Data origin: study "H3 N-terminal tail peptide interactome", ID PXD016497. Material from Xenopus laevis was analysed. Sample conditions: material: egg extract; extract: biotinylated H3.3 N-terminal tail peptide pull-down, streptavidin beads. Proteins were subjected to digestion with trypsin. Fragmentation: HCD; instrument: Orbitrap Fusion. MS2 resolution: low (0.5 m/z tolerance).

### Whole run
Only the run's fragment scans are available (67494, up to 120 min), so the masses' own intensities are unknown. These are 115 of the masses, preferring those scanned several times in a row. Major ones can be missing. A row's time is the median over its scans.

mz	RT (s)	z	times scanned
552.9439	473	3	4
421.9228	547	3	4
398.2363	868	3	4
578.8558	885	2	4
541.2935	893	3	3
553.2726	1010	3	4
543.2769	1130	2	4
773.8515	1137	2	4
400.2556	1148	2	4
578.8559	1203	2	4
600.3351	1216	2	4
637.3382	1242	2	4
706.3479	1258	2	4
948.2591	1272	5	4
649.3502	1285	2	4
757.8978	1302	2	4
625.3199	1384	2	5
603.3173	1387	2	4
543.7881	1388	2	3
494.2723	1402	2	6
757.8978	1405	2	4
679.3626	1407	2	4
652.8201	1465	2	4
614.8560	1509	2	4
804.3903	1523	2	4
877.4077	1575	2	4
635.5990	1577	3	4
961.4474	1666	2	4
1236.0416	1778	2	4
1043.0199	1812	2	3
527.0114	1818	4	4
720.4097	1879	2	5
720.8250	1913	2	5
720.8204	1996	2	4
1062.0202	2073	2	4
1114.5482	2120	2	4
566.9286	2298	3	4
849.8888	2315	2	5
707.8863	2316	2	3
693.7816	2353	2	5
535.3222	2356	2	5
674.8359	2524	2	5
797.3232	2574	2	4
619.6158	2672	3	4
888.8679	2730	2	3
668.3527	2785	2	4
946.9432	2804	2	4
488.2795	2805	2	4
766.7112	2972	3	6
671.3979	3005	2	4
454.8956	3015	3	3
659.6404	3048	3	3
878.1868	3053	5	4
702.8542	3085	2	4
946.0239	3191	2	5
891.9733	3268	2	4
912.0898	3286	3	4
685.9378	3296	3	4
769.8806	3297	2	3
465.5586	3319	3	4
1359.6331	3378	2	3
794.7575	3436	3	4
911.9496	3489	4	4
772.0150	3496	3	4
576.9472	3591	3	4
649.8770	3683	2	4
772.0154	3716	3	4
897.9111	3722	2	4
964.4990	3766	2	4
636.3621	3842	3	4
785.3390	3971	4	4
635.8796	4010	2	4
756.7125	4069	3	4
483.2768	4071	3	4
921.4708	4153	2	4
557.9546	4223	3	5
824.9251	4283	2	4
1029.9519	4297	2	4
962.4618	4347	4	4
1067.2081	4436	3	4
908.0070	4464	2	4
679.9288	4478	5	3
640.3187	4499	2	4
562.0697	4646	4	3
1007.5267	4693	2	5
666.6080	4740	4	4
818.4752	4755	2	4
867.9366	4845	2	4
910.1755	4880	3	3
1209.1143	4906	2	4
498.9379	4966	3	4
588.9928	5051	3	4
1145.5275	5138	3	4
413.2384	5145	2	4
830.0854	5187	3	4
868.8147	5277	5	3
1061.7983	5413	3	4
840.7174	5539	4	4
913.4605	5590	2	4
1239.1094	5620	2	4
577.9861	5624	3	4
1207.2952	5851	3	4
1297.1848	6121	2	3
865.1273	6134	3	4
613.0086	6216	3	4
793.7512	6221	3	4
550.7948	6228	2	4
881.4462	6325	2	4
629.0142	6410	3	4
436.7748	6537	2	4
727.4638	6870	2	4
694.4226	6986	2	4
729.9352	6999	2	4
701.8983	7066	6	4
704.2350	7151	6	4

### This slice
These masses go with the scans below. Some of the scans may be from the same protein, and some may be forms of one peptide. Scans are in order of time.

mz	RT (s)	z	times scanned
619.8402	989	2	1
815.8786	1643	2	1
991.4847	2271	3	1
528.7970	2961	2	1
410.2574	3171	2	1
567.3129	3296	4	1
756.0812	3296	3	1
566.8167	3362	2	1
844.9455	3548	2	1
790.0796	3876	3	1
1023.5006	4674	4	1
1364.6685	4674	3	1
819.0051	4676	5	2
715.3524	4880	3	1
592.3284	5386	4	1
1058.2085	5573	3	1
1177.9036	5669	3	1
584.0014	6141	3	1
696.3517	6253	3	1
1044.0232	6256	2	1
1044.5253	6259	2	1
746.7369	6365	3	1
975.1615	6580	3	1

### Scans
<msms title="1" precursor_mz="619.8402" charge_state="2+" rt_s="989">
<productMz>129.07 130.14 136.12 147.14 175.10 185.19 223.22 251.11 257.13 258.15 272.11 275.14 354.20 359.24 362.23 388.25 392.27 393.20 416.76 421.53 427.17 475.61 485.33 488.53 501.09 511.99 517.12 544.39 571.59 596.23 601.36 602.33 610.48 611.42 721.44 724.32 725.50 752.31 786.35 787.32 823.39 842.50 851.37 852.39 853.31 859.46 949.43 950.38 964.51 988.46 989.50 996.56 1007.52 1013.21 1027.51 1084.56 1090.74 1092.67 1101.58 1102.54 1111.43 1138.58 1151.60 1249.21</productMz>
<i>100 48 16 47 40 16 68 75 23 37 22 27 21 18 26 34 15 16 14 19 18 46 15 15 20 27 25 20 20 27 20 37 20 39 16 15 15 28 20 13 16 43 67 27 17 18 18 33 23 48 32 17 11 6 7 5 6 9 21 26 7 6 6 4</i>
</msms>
Assignment: HLESEVGVLQK
Conf.: firm
Other contenders: nothing close
Source protein: Chromosome-associated kinesin KIF4 (kif4, Q91784)
Assignments: 147.14: y1; 275.14: y2; 388.25: y3; 544.39: y5; 859.46: y8; 988.46: y9; 1101.58: y10; 251.11: b2; 596.23: b5; 752.31: b7; 851.37: b8; 964.51: b9; 1092.67: b10; 129.07: y1-H2O; 257.13: y2-H2O; 258.15: y2-NH3; 1084.56: y10-NH3; 362.23: b3-H2O; 223.22: a2; 724.32: a7; 823.39: a8; 852.39: b8+i; 989.50: y9+i

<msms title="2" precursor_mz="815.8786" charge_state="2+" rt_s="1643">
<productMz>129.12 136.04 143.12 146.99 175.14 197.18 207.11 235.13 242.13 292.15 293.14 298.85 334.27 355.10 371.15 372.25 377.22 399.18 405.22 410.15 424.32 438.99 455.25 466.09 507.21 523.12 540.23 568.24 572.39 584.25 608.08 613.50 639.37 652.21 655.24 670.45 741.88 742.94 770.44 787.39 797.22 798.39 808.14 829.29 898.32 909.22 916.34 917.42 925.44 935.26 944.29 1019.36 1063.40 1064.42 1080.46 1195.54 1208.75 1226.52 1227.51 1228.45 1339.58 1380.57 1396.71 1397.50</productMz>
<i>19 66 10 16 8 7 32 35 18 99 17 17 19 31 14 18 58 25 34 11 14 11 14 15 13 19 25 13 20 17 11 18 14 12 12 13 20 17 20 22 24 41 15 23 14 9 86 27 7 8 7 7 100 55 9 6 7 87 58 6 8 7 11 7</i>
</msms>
Assignment: YAGLYFSSSANAHDK
Conf.: firm
Other contenders: nothing close
Source protein: DNA polymerase (XELAEV_18036194mg, A0A974CIC7)
Assignments: 146.99: y1; 399.18: y3; 584.25: y5; 655.24: y6; 829.29: y8; 916.34: y9; 1063.40: y10; 1226.52: y11; 1339.58: y12; 670.45: y12²⁺; 1396.71: y13; 235.13: b2; 292.15: b3; 405.22: b4; 568.24: b5; 129.12: y1-H2O; 898.32: y9-H2O; 207.11: a2; 377.22: a4; 540.23: a5; 1019.36: a10; 917.42: y9+i; 1064.42: y10+i; 1227.51: y11+i

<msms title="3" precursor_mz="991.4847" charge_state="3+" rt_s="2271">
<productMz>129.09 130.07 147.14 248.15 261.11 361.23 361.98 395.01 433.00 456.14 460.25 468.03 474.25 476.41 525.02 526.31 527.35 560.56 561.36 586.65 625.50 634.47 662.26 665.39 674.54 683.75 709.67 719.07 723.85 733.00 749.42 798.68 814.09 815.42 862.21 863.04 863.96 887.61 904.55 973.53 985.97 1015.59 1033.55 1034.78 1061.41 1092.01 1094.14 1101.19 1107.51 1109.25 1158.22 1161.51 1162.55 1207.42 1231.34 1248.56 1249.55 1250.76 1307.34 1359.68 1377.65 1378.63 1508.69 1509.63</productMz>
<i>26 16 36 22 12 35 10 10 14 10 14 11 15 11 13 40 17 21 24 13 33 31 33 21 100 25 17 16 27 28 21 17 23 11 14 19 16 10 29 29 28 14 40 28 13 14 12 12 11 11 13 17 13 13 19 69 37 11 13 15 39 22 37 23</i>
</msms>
Assignment: LQRKPSTAS[Phospho]ASASVMESQENQTSILTK
Conf.: tentative
Other contenders: LQRKPST[Phospho]ASASASVMESQENQTSILTK, tentative; LQRKPS[Phospho]TASASASVMESQENQTSILTK, speculative
The doubt is over which residue is modified.
Source protein: Chromosome-associated kinesin KIF4 (kif4, Q91784)
Assignments for the leading candidate: 147.14: y1; 248.15: y2; 361.23: y3; 474.25: y4; 561.36: y5; 662.26: y6; 904.55: y8; 1033.55: y9; 1161.51: y10; 1248.56: y11; 1377.65: y12; 1508.69: y13; 526.31: b4; 1207.42: b11; 733.00: b14²⁺; 863.04: b16²⁺; 1092.01: b20²⁺; 129.09: y1-H2O; 1015.59: y9-H2O; 1359.68: y12-H2O; 476.41: b9-H3PO4²⁺; 634.47: b13-H3PO4²⁺; 674.54: b13-H2O²⁺; 723.85: b14-H2O²⁺; 749.42: b15-H3PO4²⁺; 814.09: b16-H3PO4²⁺; 985.97: b19-H3PO4²⁺; 1107.51: b21-H3PO4²⁺; 683.75: b13²⁺ or b14-H3PO4²⁺; 798.68: b15²⁺ or b22-H2O³⁺; 527.35: b4+i; 1162.55: y10+i; 1249.55: y11+i; 1378.63: y12+i; 1509.63: y13+i

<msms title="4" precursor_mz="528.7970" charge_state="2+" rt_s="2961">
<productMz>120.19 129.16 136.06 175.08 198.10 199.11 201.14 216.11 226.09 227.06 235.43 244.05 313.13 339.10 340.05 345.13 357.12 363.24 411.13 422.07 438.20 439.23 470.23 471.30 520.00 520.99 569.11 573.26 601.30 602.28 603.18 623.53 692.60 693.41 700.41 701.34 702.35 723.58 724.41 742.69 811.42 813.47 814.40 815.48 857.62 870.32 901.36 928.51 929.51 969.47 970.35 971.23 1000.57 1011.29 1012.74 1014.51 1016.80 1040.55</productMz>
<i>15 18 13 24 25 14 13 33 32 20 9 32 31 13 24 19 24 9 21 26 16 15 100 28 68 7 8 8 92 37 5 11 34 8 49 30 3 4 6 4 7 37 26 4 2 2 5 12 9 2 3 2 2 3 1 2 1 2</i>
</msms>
Assignment: QDLVMPVVR
Conf.: firm
Other contenders: nothing close
Source protein: DNA polymerase (XELAEV_18036194mg, A0A974CIC7)
Assignments: 175.08: y1; 470.23: y4; 601.30: y5; 700.41: y6; 813.47: y7; 928.51: y8; 244.05: b2; 357.12: b3; 226.09: b2-H2O; 339.10: b3-H2O; 340.05: b3-NH3; 438.20: b4-H2O; 216.11: a2; 520.00: prec-H2O²⁺; 471.30: y4+i; 602.28: y5+i; 929.51: y8+i

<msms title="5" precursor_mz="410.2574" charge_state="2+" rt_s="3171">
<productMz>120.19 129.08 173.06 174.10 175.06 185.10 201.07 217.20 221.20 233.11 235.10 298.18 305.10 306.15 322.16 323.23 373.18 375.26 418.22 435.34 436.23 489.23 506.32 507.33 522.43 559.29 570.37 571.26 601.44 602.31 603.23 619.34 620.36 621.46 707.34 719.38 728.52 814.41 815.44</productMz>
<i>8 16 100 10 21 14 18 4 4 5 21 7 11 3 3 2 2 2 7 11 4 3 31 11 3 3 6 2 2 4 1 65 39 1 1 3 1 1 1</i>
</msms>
Assignment: TVIALFR
Conf.: firm
Other contenders: nothing close
Source protein: Chromosome-associated kinesin KIF4 (kif4, Q91784)
Assignments: 175.06: y1; 322.16: y2; 435.34: y3; 506.32: y4; 619.34: y5; 201.07: b2; 305.10: y2-NH3; 418.22: y3-NH3; 489.23: y4-NH3; 602.31: y5-NH3; 173.06: a2; 436.23: y3+i; 507.33: y4+i; 603.23: y5-NH3+i

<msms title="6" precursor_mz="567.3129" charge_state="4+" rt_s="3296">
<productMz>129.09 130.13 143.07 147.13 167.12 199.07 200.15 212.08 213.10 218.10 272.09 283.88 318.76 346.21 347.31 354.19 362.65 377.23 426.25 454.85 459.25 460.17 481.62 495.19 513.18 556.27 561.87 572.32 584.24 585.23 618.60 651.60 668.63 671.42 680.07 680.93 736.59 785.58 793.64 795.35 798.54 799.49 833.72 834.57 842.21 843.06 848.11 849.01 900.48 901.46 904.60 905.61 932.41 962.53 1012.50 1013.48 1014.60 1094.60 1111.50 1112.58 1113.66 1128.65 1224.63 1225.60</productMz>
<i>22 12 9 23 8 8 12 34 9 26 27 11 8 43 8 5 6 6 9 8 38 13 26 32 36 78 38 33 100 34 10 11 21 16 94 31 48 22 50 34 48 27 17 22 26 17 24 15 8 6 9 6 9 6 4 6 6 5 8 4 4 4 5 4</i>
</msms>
Assignment: RDPGSAPNLGDRVPYVIIGAAK
Conf.: firm
Other contenders: nothing close
Source protein: DNA polymerase (XELAEV_18036194mg, A0A974CIC7)
Assignments: 147.13: y1; 218.10: y2; 346.21: y4; 459.25: y5; 572.32: y6; 671.42: y7; 834.57: y8; 651.60: y12²⁺; 680.07: y13²⁺; 736.59: y14²⁺; 793.64: y15²⁺; 842.21: y16²⁺; 561.87: y16³⁺; 272.09: b2; 426.25: b4; 513.18: b5; 584.24: b6; 795.35: b8; 454.85: b9²⁺; 618.60: b12²⁺; 668.63: b13²⁺; 798.54: b15²⁺; 848.11: b16²⁺; 904.60: b17²⁺; 200.15: y2-H2O; 1012.50: y10-H2O; 1013.48: y10-NH3; 495.19: b5-H2O; 129.09: a1 or y1-H2O; 460.17: y5+i; 585.23: b6+i

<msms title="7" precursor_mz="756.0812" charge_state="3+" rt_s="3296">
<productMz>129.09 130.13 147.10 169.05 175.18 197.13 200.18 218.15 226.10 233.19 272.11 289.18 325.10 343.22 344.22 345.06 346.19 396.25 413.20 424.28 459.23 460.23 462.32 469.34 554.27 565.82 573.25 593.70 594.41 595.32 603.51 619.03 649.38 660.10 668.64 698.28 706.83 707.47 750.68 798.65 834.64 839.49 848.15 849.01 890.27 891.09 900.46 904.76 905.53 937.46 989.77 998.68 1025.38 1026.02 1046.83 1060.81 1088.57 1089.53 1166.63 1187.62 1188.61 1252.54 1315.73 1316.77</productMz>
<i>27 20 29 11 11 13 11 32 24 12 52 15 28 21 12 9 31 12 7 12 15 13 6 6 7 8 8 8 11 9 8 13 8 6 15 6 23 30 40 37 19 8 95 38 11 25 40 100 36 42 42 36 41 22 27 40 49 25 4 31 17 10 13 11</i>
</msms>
The same neutral mass as scan 6, in a different charge state and at about the same time. The peaks in common include scan 6's b15²⁺, b16²⁺, b17²⁺, y1, y2, y4, y5 and y8.
Assignment: RDPGSAPNLGDRVPYVIIGAAK
Conf.: firm
Other contenders: nothing close
Source protein: DNA polymerase (XELAEV_18036194mg, A0A974CIC7)
Assignments: 147.10: y1; 218.15: y2; 289.18: y3; 346.19: y4; 459.23: y5; 834.64: y8; 593.70: y11²⁺; 396.25: y11³⁺; 272.11: b2; 619.03: b12²⁺; 413.20: b12³⁺; 668.64: b13²⁺; 798.65: b15²⁺; 848.15: b16²⁺; 565.82: b16³⁺; 904.76: b17²⁺; 603.51: b17³⁺; 989.77: b19²⁺; 1025.38: b20²⁺; 1060.81: b21²⁺; 707.47: b21³⁺; 200.18: y2-H2O; 554.27: y6-H2O; 129.09: a1 or y1-H2O

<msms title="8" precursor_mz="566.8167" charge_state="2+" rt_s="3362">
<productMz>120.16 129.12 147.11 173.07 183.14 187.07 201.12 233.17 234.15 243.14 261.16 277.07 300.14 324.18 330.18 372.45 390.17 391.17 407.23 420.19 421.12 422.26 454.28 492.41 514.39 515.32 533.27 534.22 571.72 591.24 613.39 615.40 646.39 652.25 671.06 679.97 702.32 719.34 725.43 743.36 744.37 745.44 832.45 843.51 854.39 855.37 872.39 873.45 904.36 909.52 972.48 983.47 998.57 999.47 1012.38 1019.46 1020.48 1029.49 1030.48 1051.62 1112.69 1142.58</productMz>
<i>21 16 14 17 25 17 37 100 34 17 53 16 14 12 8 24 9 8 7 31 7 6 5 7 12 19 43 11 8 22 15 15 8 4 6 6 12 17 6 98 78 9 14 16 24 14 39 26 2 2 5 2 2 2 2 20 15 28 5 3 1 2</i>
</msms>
Assignment: IFEPILGESK
Conf.: firm
Other contenders: nothing close
Source protein: DNA polymerase (XELAEV_18036194mg, A0A974CIC7)
Assignments: 147.11: y1; 234.15: y2; 420.19: y4; 533.27: y5; 646.39: y6; 324.18: y6²⁺; 743.36: y7; 372.45: y7²⁺; 872.39: y8; 1019.46: y9; 261.16: b2; 390.17: b3; 129.12: y1-H2O; 515.32: y5-H2O; 725.43: y7-H2O; 854.39: y8-H2O; 243.14: b2-H2O; 233.17: a2; 120.16: F immonium; 421.12: y4+i; 534.22: y5+i; 855.37: y8-H2O+i; 873.45: y8+i; 1020.48: y9+i

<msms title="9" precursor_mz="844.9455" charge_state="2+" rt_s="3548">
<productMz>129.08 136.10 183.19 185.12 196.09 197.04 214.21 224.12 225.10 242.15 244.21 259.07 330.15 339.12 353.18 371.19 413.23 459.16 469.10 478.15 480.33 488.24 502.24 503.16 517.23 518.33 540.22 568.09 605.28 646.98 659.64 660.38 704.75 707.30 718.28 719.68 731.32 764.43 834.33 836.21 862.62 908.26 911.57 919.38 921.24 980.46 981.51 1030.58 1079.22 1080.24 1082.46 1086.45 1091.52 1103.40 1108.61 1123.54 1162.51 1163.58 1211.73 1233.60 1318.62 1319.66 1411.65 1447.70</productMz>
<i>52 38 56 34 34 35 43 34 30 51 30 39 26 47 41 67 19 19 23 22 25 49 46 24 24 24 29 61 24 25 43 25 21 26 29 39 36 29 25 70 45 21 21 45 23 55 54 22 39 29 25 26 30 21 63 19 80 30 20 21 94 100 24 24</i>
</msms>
Assignment: QLEPIQSEYLNNIK
Conf.: good
Other contenders: nothing close
Source protein: Chromosome-associated kinesin KIF4 (kif4, Q91784)
Assignments: 488.24: y4; 764.43: y6; 980.46: y8; 1108.61: y9; 1318.62: y11; 1447.70: y12; 242.15: b2; 371.19: b3; 129.08: y1-H2O; 1091.52: y9-NH3; 224.12: b2-H2O; 353.18: b3-H2O; 1411.65: b12-H2O; 214.21: a2; 836.21: prec-H2O²⁺; 136.10: Y immonium

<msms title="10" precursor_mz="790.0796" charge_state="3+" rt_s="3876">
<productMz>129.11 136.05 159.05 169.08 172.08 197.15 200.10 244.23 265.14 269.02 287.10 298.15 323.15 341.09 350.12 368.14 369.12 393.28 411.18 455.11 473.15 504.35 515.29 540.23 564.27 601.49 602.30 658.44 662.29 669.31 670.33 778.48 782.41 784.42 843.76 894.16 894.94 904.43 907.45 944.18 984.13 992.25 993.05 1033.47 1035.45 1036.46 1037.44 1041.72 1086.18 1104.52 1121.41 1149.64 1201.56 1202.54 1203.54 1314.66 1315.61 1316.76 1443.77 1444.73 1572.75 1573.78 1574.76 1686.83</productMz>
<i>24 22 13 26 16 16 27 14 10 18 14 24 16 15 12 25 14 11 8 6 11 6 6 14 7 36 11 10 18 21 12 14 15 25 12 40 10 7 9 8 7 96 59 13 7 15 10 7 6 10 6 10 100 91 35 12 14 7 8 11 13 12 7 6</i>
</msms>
Assignment: QASVPVTIEELPAEEITEREK
Conf.: firm
Other contenders: nothing close
Source protein: Chromosome-associated kinesin KIF4 (kif4, Q91784)
Assignments: 662.29: y5; 1033.47: y8; 1104.52: y9; 1201.56: y10; 601.49: y10²⁺; 1314.66: y11; 1443.77: y12; 1572.75: y13; 843.76: y14²⁺; 894.16: y15²⁺; 992.25: y17²⁺; 1041.72: y18²⁺; 200.10: b2; 287.10: b3; 129.11: y1-H2O; 269.02: b3-H2O; 368.14: b4-H2O; 564.27: b6-H2O; 907.45: b9-H2O; 1036.46: b10-H2O; 1149.64: b11-H2O; 172.08: a2; 455.11: a5; 778.48: b8-H2O or y13-NH3²⁺; 784.42: prec-H2O³⁺; 1037.44: b10-H2O+i; 1202.54: y10+i; 1573.78: y13+i

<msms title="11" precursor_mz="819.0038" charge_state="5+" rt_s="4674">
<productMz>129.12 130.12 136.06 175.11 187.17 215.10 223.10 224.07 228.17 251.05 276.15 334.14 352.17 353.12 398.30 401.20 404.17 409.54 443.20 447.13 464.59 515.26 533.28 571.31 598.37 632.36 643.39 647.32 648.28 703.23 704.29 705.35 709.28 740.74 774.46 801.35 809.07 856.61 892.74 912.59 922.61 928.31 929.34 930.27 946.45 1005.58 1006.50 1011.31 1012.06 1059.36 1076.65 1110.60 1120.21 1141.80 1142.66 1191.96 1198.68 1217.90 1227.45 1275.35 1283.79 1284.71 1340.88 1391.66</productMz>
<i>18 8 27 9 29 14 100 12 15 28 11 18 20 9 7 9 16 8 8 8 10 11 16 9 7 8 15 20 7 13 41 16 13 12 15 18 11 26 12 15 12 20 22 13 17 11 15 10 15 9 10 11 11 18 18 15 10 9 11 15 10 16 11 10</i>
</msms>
Assignment: SYTLNAVSFHFLQEQKEDVQHSIITDLQNGNEQTR as its M+1 isotope
Conf.: good
Other contenders: nothing close
Source protein: DNA polymerase (XELAEV_18036194mg, A0A974CIC7)
Assignments: 175.11: y1; 276.15: y2; 404.17: y3; 533.28: y4; 647.32: y5; 704.29: y6; 409.54: y7²⁺; 946.45: y8; 1059.36: y9; 1227.45: y21²⁺; 251.05: b2; 352.17: b3; 1012.06: b17²⁺; 515.26: y4-H2O; 801.35: y7-NH3; 334.14: b3-H2O; 447.13: b4-H2O; 632.36: b6-H2O; 223.10: a2; 136.06: Y immonium; 648.28: y5+i; 705.35: y6+i

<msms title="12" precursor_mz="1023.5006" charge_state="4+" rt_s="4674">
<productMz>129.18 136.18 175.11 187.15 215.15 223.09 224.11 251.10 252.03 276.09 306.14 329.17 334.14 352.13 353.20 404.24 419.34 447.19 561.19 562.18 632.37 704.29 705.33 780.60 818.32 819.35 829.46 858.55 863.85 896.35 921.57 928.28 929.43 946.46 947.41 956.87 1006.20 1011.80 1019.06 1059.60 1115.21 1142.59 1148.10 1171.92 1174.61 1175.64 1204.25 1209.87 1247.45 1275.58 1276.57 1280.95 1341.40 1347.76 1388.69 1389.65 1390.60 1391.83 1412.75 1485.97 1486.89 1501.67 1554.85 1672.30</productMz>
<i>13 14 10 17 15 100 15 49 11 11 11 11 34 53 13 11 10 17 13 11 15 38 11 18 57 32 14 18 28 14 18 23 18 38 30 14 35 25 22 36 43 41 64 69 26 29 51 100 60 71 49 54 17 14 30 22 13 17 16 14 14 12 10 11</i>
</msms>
Assignment: SYTLNAVSFHFLQEQKEDVQ[Deamidated]HSIITDLQNGNEQTR
Conf.: speculative
Other contenders: SYTLNAVSFHFLQEQKEDVQHSIITDLQNGNEQTR as its M+1 isotope, speculative; SYTLNAVSFHFLQ[Deamidated]EQKEDVQHSIITDLQNGNEQTR, speculative; SYTLNAVSFHFLQEQ[Deamidated]KEDVQHSIITDLQNGNEQTR, speculative
Source protein: DNA polymerase (XELAEV_18036194mg, A0A974CIC7), if the peptide is right
Assignments for the leading candidate: 175.11: y1; 276.09: y2; 404.24: y3; 704.29: y6; 818.32: y7; 946.46: y8; 1059.60: y9; 1174.61: y10; 1275.58: y11; 1388.69: y12; 1501.67: y13; 1412.75: y24²⁺; 1554.85: y26²⁺; 1672.30: y28²⁺; 1115.21: y28³⁺; 1148.10: y29³⁺; 1171.92: y30³⁺; 1209.87: y31³⁺; 1247.45: y32³⁺; 1280.95: y33³⁺; 251.10: b2; 352.13: b3; 334.14: b3-H2O; 447.19: b4-H2O; 632.37: b6-H2O; 223.09: a2; 561.19: b5-H2O or b10²⁺; 1011.80: b26³⁺ or b17²⁺; 1019.06: prec-H2O⁴⁺; 136.18: Y immonium; 353.20: b3+i; 705.33: y6+i; 819.35: y7+i; 947.41: y8+i; 1276.57: y11+i; 1389.65: y12+i

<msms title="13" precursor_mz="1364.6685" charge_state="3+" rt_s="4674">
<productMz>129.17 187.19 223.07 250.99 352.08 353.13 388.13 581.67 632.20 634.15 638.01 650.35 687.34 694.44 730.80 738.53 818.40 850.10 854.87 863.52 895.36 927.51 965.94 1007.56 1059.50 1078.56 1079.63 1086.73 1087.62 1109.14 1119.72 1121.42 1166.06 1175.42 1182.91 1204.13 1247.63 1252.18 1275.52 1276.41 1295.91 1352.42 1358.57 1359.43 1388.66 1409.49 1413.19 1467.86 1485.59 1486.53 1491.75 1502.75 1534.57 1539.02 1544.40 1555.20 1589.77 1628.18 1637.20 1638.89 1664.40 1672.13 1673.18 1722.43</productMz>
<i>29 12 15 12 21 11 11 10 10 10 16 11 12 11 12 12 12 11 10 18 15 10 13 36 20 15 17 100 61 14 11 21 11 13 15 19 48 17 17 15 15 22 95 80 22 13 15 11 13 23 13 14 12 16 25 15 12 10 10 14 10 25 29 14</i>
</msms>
Assignment: SYTLNAVSFHFLQ[Deamidated]EQKEDVQHSIITDLQNGNEQTR as its M+1 isotope
Conf.: fair
Other contenders: SYTLNAVSFHFLQEQ[Deamidated]KEDVQHSIITDLQNGNEQTR as its M+1 isotope, speculative; SYTLN[Deamidated]AVSFHFLQEQKEDVQHSIITDLQNGNEQTR as its M+1 isotope, speculative
Source protein: DNA polymerase (XELAEV_18036194mg, A0A974CIC7), if the peptide is right
Assignments for the leading candidate: 1059.50: y9; 1275.52: y11; 1388.66: y12; 863.52: y15²⁺; 927.51: y16²⁺; 1486.53: y25²⁺; 1555.20: y26²⁺; 1672.13: y28²⁺; 1247.63: y32³⁺; 250.99: b2; 352.08: b3; 650.35: b6; 1638.89: b14; 1119.72: b19²⁺; 1252.18: b21²⁺; 1295.91: b22²⁺; 1352.42: b23²⁺; 1637.20: b28²⁺; 687.34: y6-NH3; 632.20: b6-H2O; 1491.75: b13-H2O; 223.07: a2; 818.40: y7 or b8-H2O; 1628.18: y27²⁺ or b28-H2O²⁺; 1358.57: prec-H2O³⁺; 1276.41: y11+i

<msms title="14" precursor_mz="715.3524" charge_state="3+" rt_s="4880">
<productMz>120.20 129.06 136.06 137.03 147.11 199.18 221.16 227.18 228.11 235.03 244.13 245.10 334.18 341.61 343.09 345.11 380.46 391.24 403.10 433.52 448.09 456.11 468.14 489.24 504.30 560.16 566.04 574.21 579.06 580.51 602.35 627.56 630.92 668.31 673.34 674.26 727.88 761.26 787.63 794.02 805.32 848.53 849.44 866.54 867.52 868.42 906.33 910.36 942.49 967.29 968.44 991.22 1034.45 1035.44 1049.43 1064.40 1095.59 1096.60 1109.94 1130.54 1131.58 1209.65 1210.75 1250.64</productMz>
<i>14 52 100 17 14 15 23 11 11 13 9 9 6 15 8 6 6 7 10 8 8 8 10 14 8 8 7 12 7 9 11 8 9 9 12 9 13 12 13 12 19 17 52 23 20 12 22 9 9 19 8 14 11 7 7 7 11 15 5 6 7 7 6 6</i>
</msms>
Assignment: YGLNPEDFIKTPTGDCFVK
Conf.: firm
Other contenders: nothing close
Source protein: DNA polymerase (XELAEV_18036194mg, A0A974CIC7)
Assignments: 147.11: y1; 668.31: y6; 866.54: y8; 967.29: y9; 1095.59: y10; 906.33: y16²⁺; 991.22: y18²⁺; 221.16: b2; 334.18: b3; 448.09: b4; 1049.43: b9; 129.06: y1-H2O; 228.11: y2-H2O; 580.51: b10-H2O²⁺; 630.92: b11-H2O²⁺; 120.20: F immonium; 136.06: Y immonium; 968.44: y9+i

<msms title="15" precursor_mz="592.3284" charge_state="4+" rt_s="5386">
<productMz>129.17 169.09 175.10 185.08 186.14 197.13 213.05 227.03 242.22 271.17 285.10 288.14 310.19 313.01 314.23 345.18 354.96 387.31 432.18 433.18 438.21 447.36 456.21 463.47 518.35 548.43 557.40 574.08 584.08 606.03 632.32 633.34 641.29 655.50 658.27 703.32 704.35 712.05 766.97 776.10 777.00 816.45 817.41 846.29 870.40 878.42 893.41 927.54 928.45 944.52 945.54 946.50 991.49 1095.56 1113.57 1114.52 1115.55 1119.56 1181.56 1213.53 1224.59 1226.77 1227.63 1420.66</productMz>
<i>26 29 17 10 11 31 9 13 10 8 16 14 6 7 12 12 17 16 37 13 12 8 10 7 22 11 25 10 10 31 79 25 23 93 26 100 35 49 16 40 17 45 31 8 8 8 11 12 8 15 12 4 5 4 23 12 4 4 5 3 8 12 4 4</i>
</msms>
Assignment: KGVFPEPDKDPVIQIANMVLR
Conf.: firm
Other contenders: nothing close
Source protein: DNA polymerase (XELAEV_18036194mg, A0A974CIC7)
Assignments: 175.10: y1; 288.14: y2; 387.31: y3; 518.35: y4; 632.32: y5; 703.32: y6; 816.45: y7; 944.52: y8; 1119.56: y20²⁺; 186.14: b2; 285.10: b3; 432.18: b4; 658.27: b6; 870.40: b8; 1113.57: b10; 557.40: b10²⁺; 606.03: b11²⁺; 655.50: b12²⁺; 712.05: b13²⁺; 776.10: b14²⁺; 271.17: y2-NH3; 927.54: y8-NH3; 169.09: b2-NH3; 641.29: b6-NH3; 1095.56: b10-H2O; 548.43: b10-H2O²⁺; 766.97: b14-H2O²⁺; 433.18: b4+i; 633.34: y5+i; 704.35: y6+i; 817.41: y7+i; 928.45: y8-NH3+i; 1114.52: b10+i

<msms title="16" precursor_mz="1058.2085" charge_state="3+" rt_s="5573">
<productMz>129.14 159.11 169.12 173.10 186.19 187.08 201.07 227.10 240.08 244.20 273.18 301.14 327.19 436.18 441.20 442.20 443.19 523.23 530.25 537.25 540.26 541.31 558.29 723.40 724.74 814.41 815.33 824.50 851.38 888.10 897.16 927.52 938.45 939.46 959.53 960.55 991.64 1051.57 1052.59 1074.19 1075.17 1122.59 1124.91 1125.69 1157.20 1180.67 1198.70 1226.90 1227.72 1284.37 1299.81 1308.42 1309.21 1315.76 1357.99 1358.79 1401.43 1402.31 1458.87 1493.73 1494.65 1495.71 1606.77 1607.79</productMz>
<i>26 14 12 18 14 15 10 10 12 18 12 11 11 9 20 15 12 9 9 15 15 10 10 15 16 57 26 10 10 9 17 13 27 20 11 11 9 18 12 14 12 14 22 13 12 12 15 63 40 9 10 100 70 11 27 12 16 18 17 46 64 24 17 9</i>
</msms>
Assignment: VSANSVYGFTGAQVGKLPCLEISQSVTGFGR
Conf.: firm
Other contenders: nothing close
Source protein: DNA polymerase (XELAEV_18036194mg, A0A974CIC7)
Assignments: 436.18: y4; 537.25: y5; 723.40: y7; 851.38: y8; 938.45: y9; 1051.57: y10; 1180.67: y11; 1493.73: y14; 1606.77: y15; 1074.19: y21²⁺; 1124.91: y22²⁺; 1226.90: y24²⁺; 1308.42: y25²⁺; 1357.99: y26²⁺; 1401.43: y27²⁺; 187.08: b2; 558.29: b6; 169.12: b2-H2O; 240.08: b3-H2O; 441.20: b5-H2O; 540.26: b6-H2O; 159.11: a2; 530.25: a6; 939.46: y9+i; 1052.59: y10+i; 1607.79: y15+i

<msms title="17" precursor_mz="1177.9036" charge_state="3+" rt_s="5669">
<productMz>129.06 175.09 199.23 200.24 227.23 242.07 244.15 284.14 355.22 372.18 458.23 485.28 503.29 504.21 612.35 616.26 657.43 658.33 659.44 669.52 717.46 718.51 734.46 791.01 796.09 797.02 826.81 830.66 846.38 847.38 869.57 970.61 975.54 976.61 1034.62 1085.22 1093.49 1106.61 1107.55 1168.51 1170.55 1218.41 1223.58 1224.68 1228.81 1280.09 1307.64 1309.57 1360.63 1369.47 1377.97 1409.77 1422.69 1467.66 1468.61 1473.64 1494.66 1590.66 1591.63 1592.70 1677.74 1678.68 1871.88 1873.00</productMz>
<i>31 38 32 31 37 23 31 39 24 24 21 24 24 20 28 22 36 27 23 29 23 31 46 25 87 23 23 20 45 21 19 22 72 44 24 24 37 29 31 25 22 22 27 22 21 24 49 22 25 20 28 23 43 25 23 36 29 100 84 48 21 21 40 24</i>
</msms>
Assignment: LLQDSLGGNSHTLMIACVSPADSNMEETLNTLR as its M+1 isotope
Conf.: firm
Other contenders: nothing close
Source protein: Chromosome-associated kinesin KIF4 (kif4, Q91784)
Assignments: 175.09: y1; 503.29: y4; 616.26: y5; 717.46: y6; 846.38: y7; 975.54: y8; 1106.61: y9; 1307.64: y11; 1422.69: y12; 1590.66: y14; 796.09: y14²⁺; 1677.74: y15; 227.23: b2; 355.22: b3; 1223.58: b12; 612.35: b12²⁺; 1467.66: b14; 734.46: b14²⁺; 791.01: b15²⁺; 826.81: b16²⁺; 372.18: y3-NH3; 485.28: y4-H2O; 199.23: a2; 847.38: y7+i; 976.61: y8+i; 1224.68: b12+i; 1468.61: b14+i; 1591.63: y14+i; 1678.68: y15+i

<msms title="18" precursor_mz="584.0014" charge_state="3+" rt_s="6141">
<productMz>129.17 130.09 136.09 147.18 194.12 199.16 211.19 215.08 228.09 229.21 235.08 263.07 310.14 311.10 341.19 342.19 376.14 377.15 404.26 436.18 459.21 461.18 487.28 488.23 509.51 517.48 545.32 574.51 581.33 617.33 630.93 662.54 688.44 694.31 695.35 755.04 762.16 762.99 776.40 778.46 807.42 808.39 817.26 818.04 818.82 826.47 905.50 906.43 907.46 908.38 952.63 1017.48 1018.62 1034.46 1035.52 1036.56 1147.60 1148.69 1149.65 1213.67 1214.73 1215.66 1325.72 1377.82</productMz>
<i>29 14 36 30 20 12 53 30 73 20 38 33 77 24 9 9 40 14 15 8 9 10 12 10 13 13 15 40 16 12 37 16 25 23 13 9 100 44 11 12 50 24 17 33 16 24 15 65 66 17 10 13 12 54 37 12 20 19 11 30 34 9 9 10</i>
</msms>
Assignment: VQFDLLQVLLRDYK
Conf.: firm
Other contenders: nothing close
Source protein: DNA polymerase (XELAEV_18036194mg, A0A974CIC7)
Assignments: 147.18: y1; 310.14: y2; 581.33: y4; 694.31: y5; 807.42: y6; 404.26: y6²⁺; 906.43: y7; 1034.46: y8; 1147.60: y9; 574.51: y9²⁺; 630.93: y10²⁺; 688.44: y11²⁺; 762.16: y12²⁺; 228.09: b2; 1325.72: b11; 136.09: Y immonium; 695.35: y5+i; 808.39: y6+i; 1035.52: y8+i

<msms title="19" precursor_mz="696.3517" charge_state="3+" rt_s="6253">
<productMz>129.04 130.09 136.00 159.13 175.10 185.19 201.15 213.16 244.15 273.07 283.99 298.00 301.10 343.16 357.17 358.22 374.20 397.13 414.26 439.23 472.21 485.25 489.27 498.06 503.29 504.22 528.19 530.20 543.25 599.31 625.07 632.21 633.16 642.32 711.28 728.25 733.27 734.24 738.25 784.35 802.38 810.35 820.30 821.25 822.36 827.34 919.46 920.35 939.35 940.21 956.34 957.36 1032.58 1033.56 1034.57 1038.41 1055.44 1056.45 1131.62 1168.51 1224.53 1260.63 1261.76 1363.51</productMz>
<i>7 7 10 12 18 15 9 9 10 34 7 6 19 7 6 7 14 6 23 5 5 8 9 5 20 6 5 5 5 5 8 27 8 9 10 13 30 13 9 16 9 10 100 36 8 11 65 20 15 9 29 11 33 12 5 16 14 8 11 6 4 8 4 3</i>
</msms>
Assignment: NWLANEVEVLVSTEEAQR
Conf.: firm
Other contenders: nothing close
Source protein: Chromosome-associated kinesin KIF4 (kif4, Q91784)
Assignments: 175.10: y1; 374.20: y3; 503.29: y4; 632.21: y5; 733.27: y6; 820.30: y7; 919.46: y8; 1032.58: y9; 1131.62: y10; 1260.63: y11; 301.10: b2; 414.26: b3; 599.31: b5; 728.25: b6; 827.34: b7; 956.34: b8; 1055.44: b9; 528.19: b9²⁺; 1168.51: b10; 357.17: y3-NH3; 283.99: b2-NH3; 397.13: b3-NH3; 711.28: b6-NH3; 810.35: b7-NH3; 939.35: b8-NH3; 1038.41: b9-NH3; 273.07: a2; 784.35: b14-H2O²⁺ or b14-NH3²⁺; 802.38: y14²⁺ or y7-H2O; 159.13: W immonium; 504.22: y4+i; 633.16: y5+i; 734.24: y6+i; 821.25: y7+i; 920.35: y8+i; 940.21: b8-NH3+i; 957.36: b8+i; 1033.56: y9+i; 1056.45: b9+i; 1261.76: y11+i

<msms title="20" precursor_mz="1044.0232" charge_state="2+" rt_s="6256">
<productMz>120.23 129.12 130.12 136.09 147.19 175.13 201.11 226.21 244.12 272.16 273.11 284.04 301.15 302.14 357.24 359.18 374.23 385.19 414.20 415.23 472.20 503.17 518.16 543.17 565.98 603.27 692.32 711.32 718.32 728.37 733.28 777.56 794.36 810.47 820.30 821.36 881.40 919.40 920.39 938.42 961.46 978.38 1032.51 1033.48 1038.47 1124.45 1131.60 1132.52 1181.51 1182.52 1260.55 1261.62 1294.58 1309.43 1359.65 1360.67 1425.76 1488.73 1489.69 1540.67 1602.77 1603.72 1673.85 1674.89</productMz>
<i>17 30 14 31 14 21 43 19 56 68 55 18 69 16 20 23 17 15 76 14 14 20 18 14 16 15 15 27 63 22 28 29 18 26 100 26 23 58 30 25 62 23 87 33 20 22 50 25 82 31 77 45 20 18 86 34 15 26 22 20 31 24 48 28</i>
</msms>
Same neutral mass as scan 19, at another charge and at about the same time. The peaks in common include that scan's y3, y4, y6, y7, y8, y9, y10 and y11.
Assignment: NWLANEVEVLVSTEEAQR
Conf.: firm
Other contenders: nothing close
Source protein: Chromosome-associated kinesin KIF4 (kif4, Q91784)
Assignments: 175.13: y1; 374.23: y3; 503.17: y4; 733.28: y6; 820.30: y7; 919.40: y8; 1032.51: y9; 1131.60: y10; 1260.55: y11; 1359.65: y12; 1488.73: y13; 1602.77: y14; 1673.85: y15; 301.15: b2; 414.20: b3; 728.37: b6; 357.24: y3-NH3; 284.04: b2-NH3; 711.32: b6-NH3; 810.47: b7-NH3; 938.42: b8-H2O; 1038.47: b9-NH3; 415.23: b3+i; 821.36: y7+i; 920.39: y8+i; 1033.48: y9+i; 1132.52: y10+i; 1261.62: y11+i; 1360.67: y12+i; 1489.69: y13+i; 1603.72: y14+i; 1674.89: y15+i

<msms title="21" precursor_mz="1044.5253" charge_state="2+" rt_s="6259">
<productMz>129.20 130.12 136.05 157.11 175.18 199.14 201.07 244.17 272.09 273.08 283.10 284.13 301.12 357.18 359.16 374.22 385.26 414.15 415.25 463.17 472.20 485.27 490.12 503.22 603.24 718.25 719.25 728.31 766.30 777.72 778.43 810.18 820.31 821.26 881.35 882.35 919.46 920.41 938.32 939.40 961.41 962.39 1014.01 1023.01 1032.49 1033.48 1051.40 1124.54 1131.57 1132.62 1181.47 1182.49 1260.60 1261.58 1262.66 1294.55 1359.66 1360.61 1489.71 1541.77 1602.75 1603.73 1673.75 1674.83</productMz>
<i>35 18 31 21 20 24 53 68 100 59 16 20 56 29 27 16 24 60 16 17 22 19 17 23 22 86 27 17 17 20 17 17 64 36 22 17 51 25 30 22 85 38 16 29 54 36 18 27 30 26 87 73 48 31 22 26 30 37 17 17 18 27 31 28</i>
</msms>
Assignment: NWLANEVEVLVSTEEAQR as its M+1 isotope
Conf.: firm
Other contenders: nothing close
Source protein: Chromosome-associated kinesin KIF4 (kif4, Q91784)
Assignments: 175.18: y1; 374.22: y3; 503.22: y4; 820.31: y7; 919.46: y8; 1032.49: y9; 1131.57: y10; 1260.60: y11; 1359.66: y12; 1602.75: y14; 1673.75: y15; 301.12: b2; 414.15: b3; 485.27: b4; 728.31: b6; 157.11: y1-H2O; 357.18: y3-NH3; 283.10: b2-H2O; 284.13: b2-NH3; 938.32: b8-H2O; 415.25: b3+i; 821.26: y7+i; 920.41: y8+i; 1033.48: y9+i; 1132.62: y10+i; 1261.58: y11+i; 1674.83: y15+i

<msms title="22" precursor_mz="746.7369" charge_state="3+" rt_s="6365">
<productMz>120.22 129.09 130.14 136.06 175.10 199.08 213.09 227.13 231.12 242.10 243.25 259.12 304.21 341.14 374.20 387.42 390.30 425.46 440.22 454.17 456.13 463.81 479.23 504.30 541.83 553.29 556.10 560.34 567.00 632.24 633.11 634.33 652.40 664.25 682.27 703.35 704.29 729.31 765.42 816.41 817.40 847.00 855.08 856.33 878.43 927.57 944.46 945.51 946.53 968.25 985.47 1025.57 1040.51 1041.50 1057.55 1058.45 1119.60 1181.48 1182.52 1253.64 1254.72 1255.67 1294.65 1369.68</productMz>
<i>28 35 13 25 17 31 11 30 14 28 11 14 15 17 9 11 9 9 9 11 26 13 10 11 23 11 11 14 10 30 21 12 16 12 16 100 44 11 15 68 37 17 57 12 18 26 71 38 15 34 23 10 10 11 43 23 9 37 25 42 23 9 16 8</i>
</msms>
Compared with scan 15, the neutral mass is about 128.10 Da lighter. The peaks in common include that scan's y1, y5, y6, y7 and y8. Shifted by that mass, divided by the ion's charge: scan 15's b4 to 304.21 (b3 here), b10 to 985.47 (b9 here), b11²⁺ to 541.83 (b10²⁺ here).
Assignment: GVFPEPDKDPVIQIANMVLR
Conf.: firm
Other contenders: nothing close
Source protein: DNA polymerase (XELAEV_18036194mg, A0A974CIC7)
Assignments: 175.10: y1; 632.24: y5; 703.35: y6; 816.41: y7; 944.46: y8; 1057.55: y9; 1253.64: y11; 855.08: y15²⁺; 968.25: y17²⁺; 1041.50: y18²⁺; 304.21: b3; 985.47: b9; 541.83: b10²⁺; 1181.48: b11; 1294.65: b12; 1040.51: y9-NH3; 129.09: a2; 704.29: y6+i; 817.40: y7+i; 945.51: y8+i; 1058.45: y9+i; 1182.52: b11+i; 1254.72: y11+i

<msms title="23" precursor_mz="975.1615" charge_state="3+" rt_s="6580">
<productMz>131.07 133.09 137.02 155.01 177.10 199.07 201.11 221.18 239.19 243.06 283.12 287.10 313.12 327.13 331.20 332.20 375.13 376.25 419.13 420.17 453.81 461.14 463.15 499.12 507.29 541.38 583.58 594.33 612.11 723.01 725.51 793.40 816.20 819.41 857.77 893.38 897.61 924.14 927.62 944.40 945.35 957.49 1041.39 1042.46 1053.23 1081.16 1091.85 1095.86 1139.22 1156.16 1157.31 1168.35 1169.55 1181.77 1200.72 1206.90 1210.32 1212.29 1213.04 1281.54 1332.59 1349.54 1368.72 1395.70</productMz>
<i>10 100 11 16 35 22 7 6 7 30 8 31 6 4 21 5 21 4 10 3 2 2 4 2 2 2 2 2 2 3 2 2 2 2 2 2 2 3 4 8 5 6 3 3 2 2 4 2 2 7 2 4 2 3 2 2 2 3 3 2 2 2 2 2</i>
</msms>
Assignment: VSLAQIEVDISWADLISHPAEGEWQK as its M+2 isotope
Conf.: good
Other contenders: nothing close
Source protein: DNA polymerase (XELAEV_18036194mg, A0A974CIC7)
Assignments: 461.14: y3; 944.40: y8; 1168.35: y10; 1041.39: y18²⁺; 1212.29: y21²⁺; 283.12: b3-NH3; 945.35: y8+i

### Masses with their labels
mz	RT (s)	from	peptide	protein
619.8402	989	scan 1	HLESEVGVLQK	kif4
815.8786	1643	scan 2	YAGLYFSSSANAHDK	DNA polymerase (A0A974CIC7)
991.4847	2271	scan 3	LQRKPSTAS[Phospho]ASASVMESQENQTSILTK (site uncertain)	kif4
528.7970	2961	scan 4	QDLVMPVVR	DNA polymerase (A0A974CIC7)
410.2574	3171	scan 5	TVIALFR	kif4
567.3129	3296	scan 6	RDPGSAPNLGDRVPYVIIGAAK	DNA polymerase (A0A974CIC7)
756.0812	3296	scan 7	RDPGSAPNLGDRVPYVIIGAAK	DNA polymerase (A0A974CIC7)
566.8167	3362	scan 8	IFEPILGESK	DNA polymerase (A0A974CIC7)
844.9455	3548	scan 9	QLEPIQSEYLNNIK	kif4
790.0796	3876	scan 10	QASVPVTIEELPAEEITEREK	kif4
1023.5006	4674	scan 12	SYTLNAVSFHFLQEQKEDVQ[Deamidated]HSIITDLQNGNEQTR (only a guess)	DNA polymerase (A0A974CIC7), if the peptide is right
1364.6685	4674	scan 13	SYTLNAVSFHFLQ[Deamidated]EQKEDVQHSIITDLQNGNEQTR as its M+1 isotope (uncertain)	DNA polymerase (A0A974CIC7), if the peptide is right
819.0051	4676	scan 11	SYTLNAVSFHFLQEQKEDVQHSIITDLQNGNEQTR as its M+1 isotope	DNA polymerase (A0A974CIC7)
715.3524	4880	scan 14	YGLNPEDFIKTPTGDCFVK	DNA polymerase (A0A974CIC7)
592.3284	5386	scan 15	KGVFPEPDKDPVIQIANMVLR	DNA polymerase (A0A974CIC7)
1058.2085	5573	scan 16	VSANSVYGFTGAQVGKLPCLEISQSVTGFGR	DNA polymerase (A0A974CIC7)
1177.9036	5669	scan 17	LLQDSLGGNSHTLMIACVSPADSNMEETLNTLR as its M+1 isotope	kif4
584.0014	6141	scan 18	VQFDLLQVLLRDYK	DNA polymerase (A0A974CIC7)
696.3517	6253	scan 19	NWLANEVEVLVSTEEAQR	kif4
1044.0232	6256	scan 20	NWLANEVEVLVSTEEAQR	kif4
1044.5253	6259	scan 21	NWLANEVEVLVSTEEAQR as its M+1 isotope	kif4
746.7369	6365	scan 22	GVFPEPDKDPVIQIANMVLR	DNA polymerase (A0A974CIC7)
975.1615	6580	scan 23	VSLAQIEVDISWADLISHPAEGEWQK as its M+2 isotope	DNA polymerase (A0A974CIC7)

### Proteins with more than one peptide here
- Scans 1, 3, 5, 9, 10, 17, 19, 20 and 21: 7 peptides of Chromosome-associated kinesin KIF4 (kif4, Q91784). These scans cover residues 117-123, 297-329, 552-576, 748-765, 944-964 and 1177-1203 of its 1226 residues.
- Scans 2, 4, 6, 7, 8, 11, 14, 15, 16, 18, 22 and 23: 11 peptides of DNA polymerase (XELAEV_18036194mg, A0A974CIC7). These scans cover residues 286-311, 328-348, 460-473, 476-510, 571-579, 635-653, 700-730, 814-828, 915-936 and 974-983 of its 1109 residues. Scans 12 and 13 may belong here too.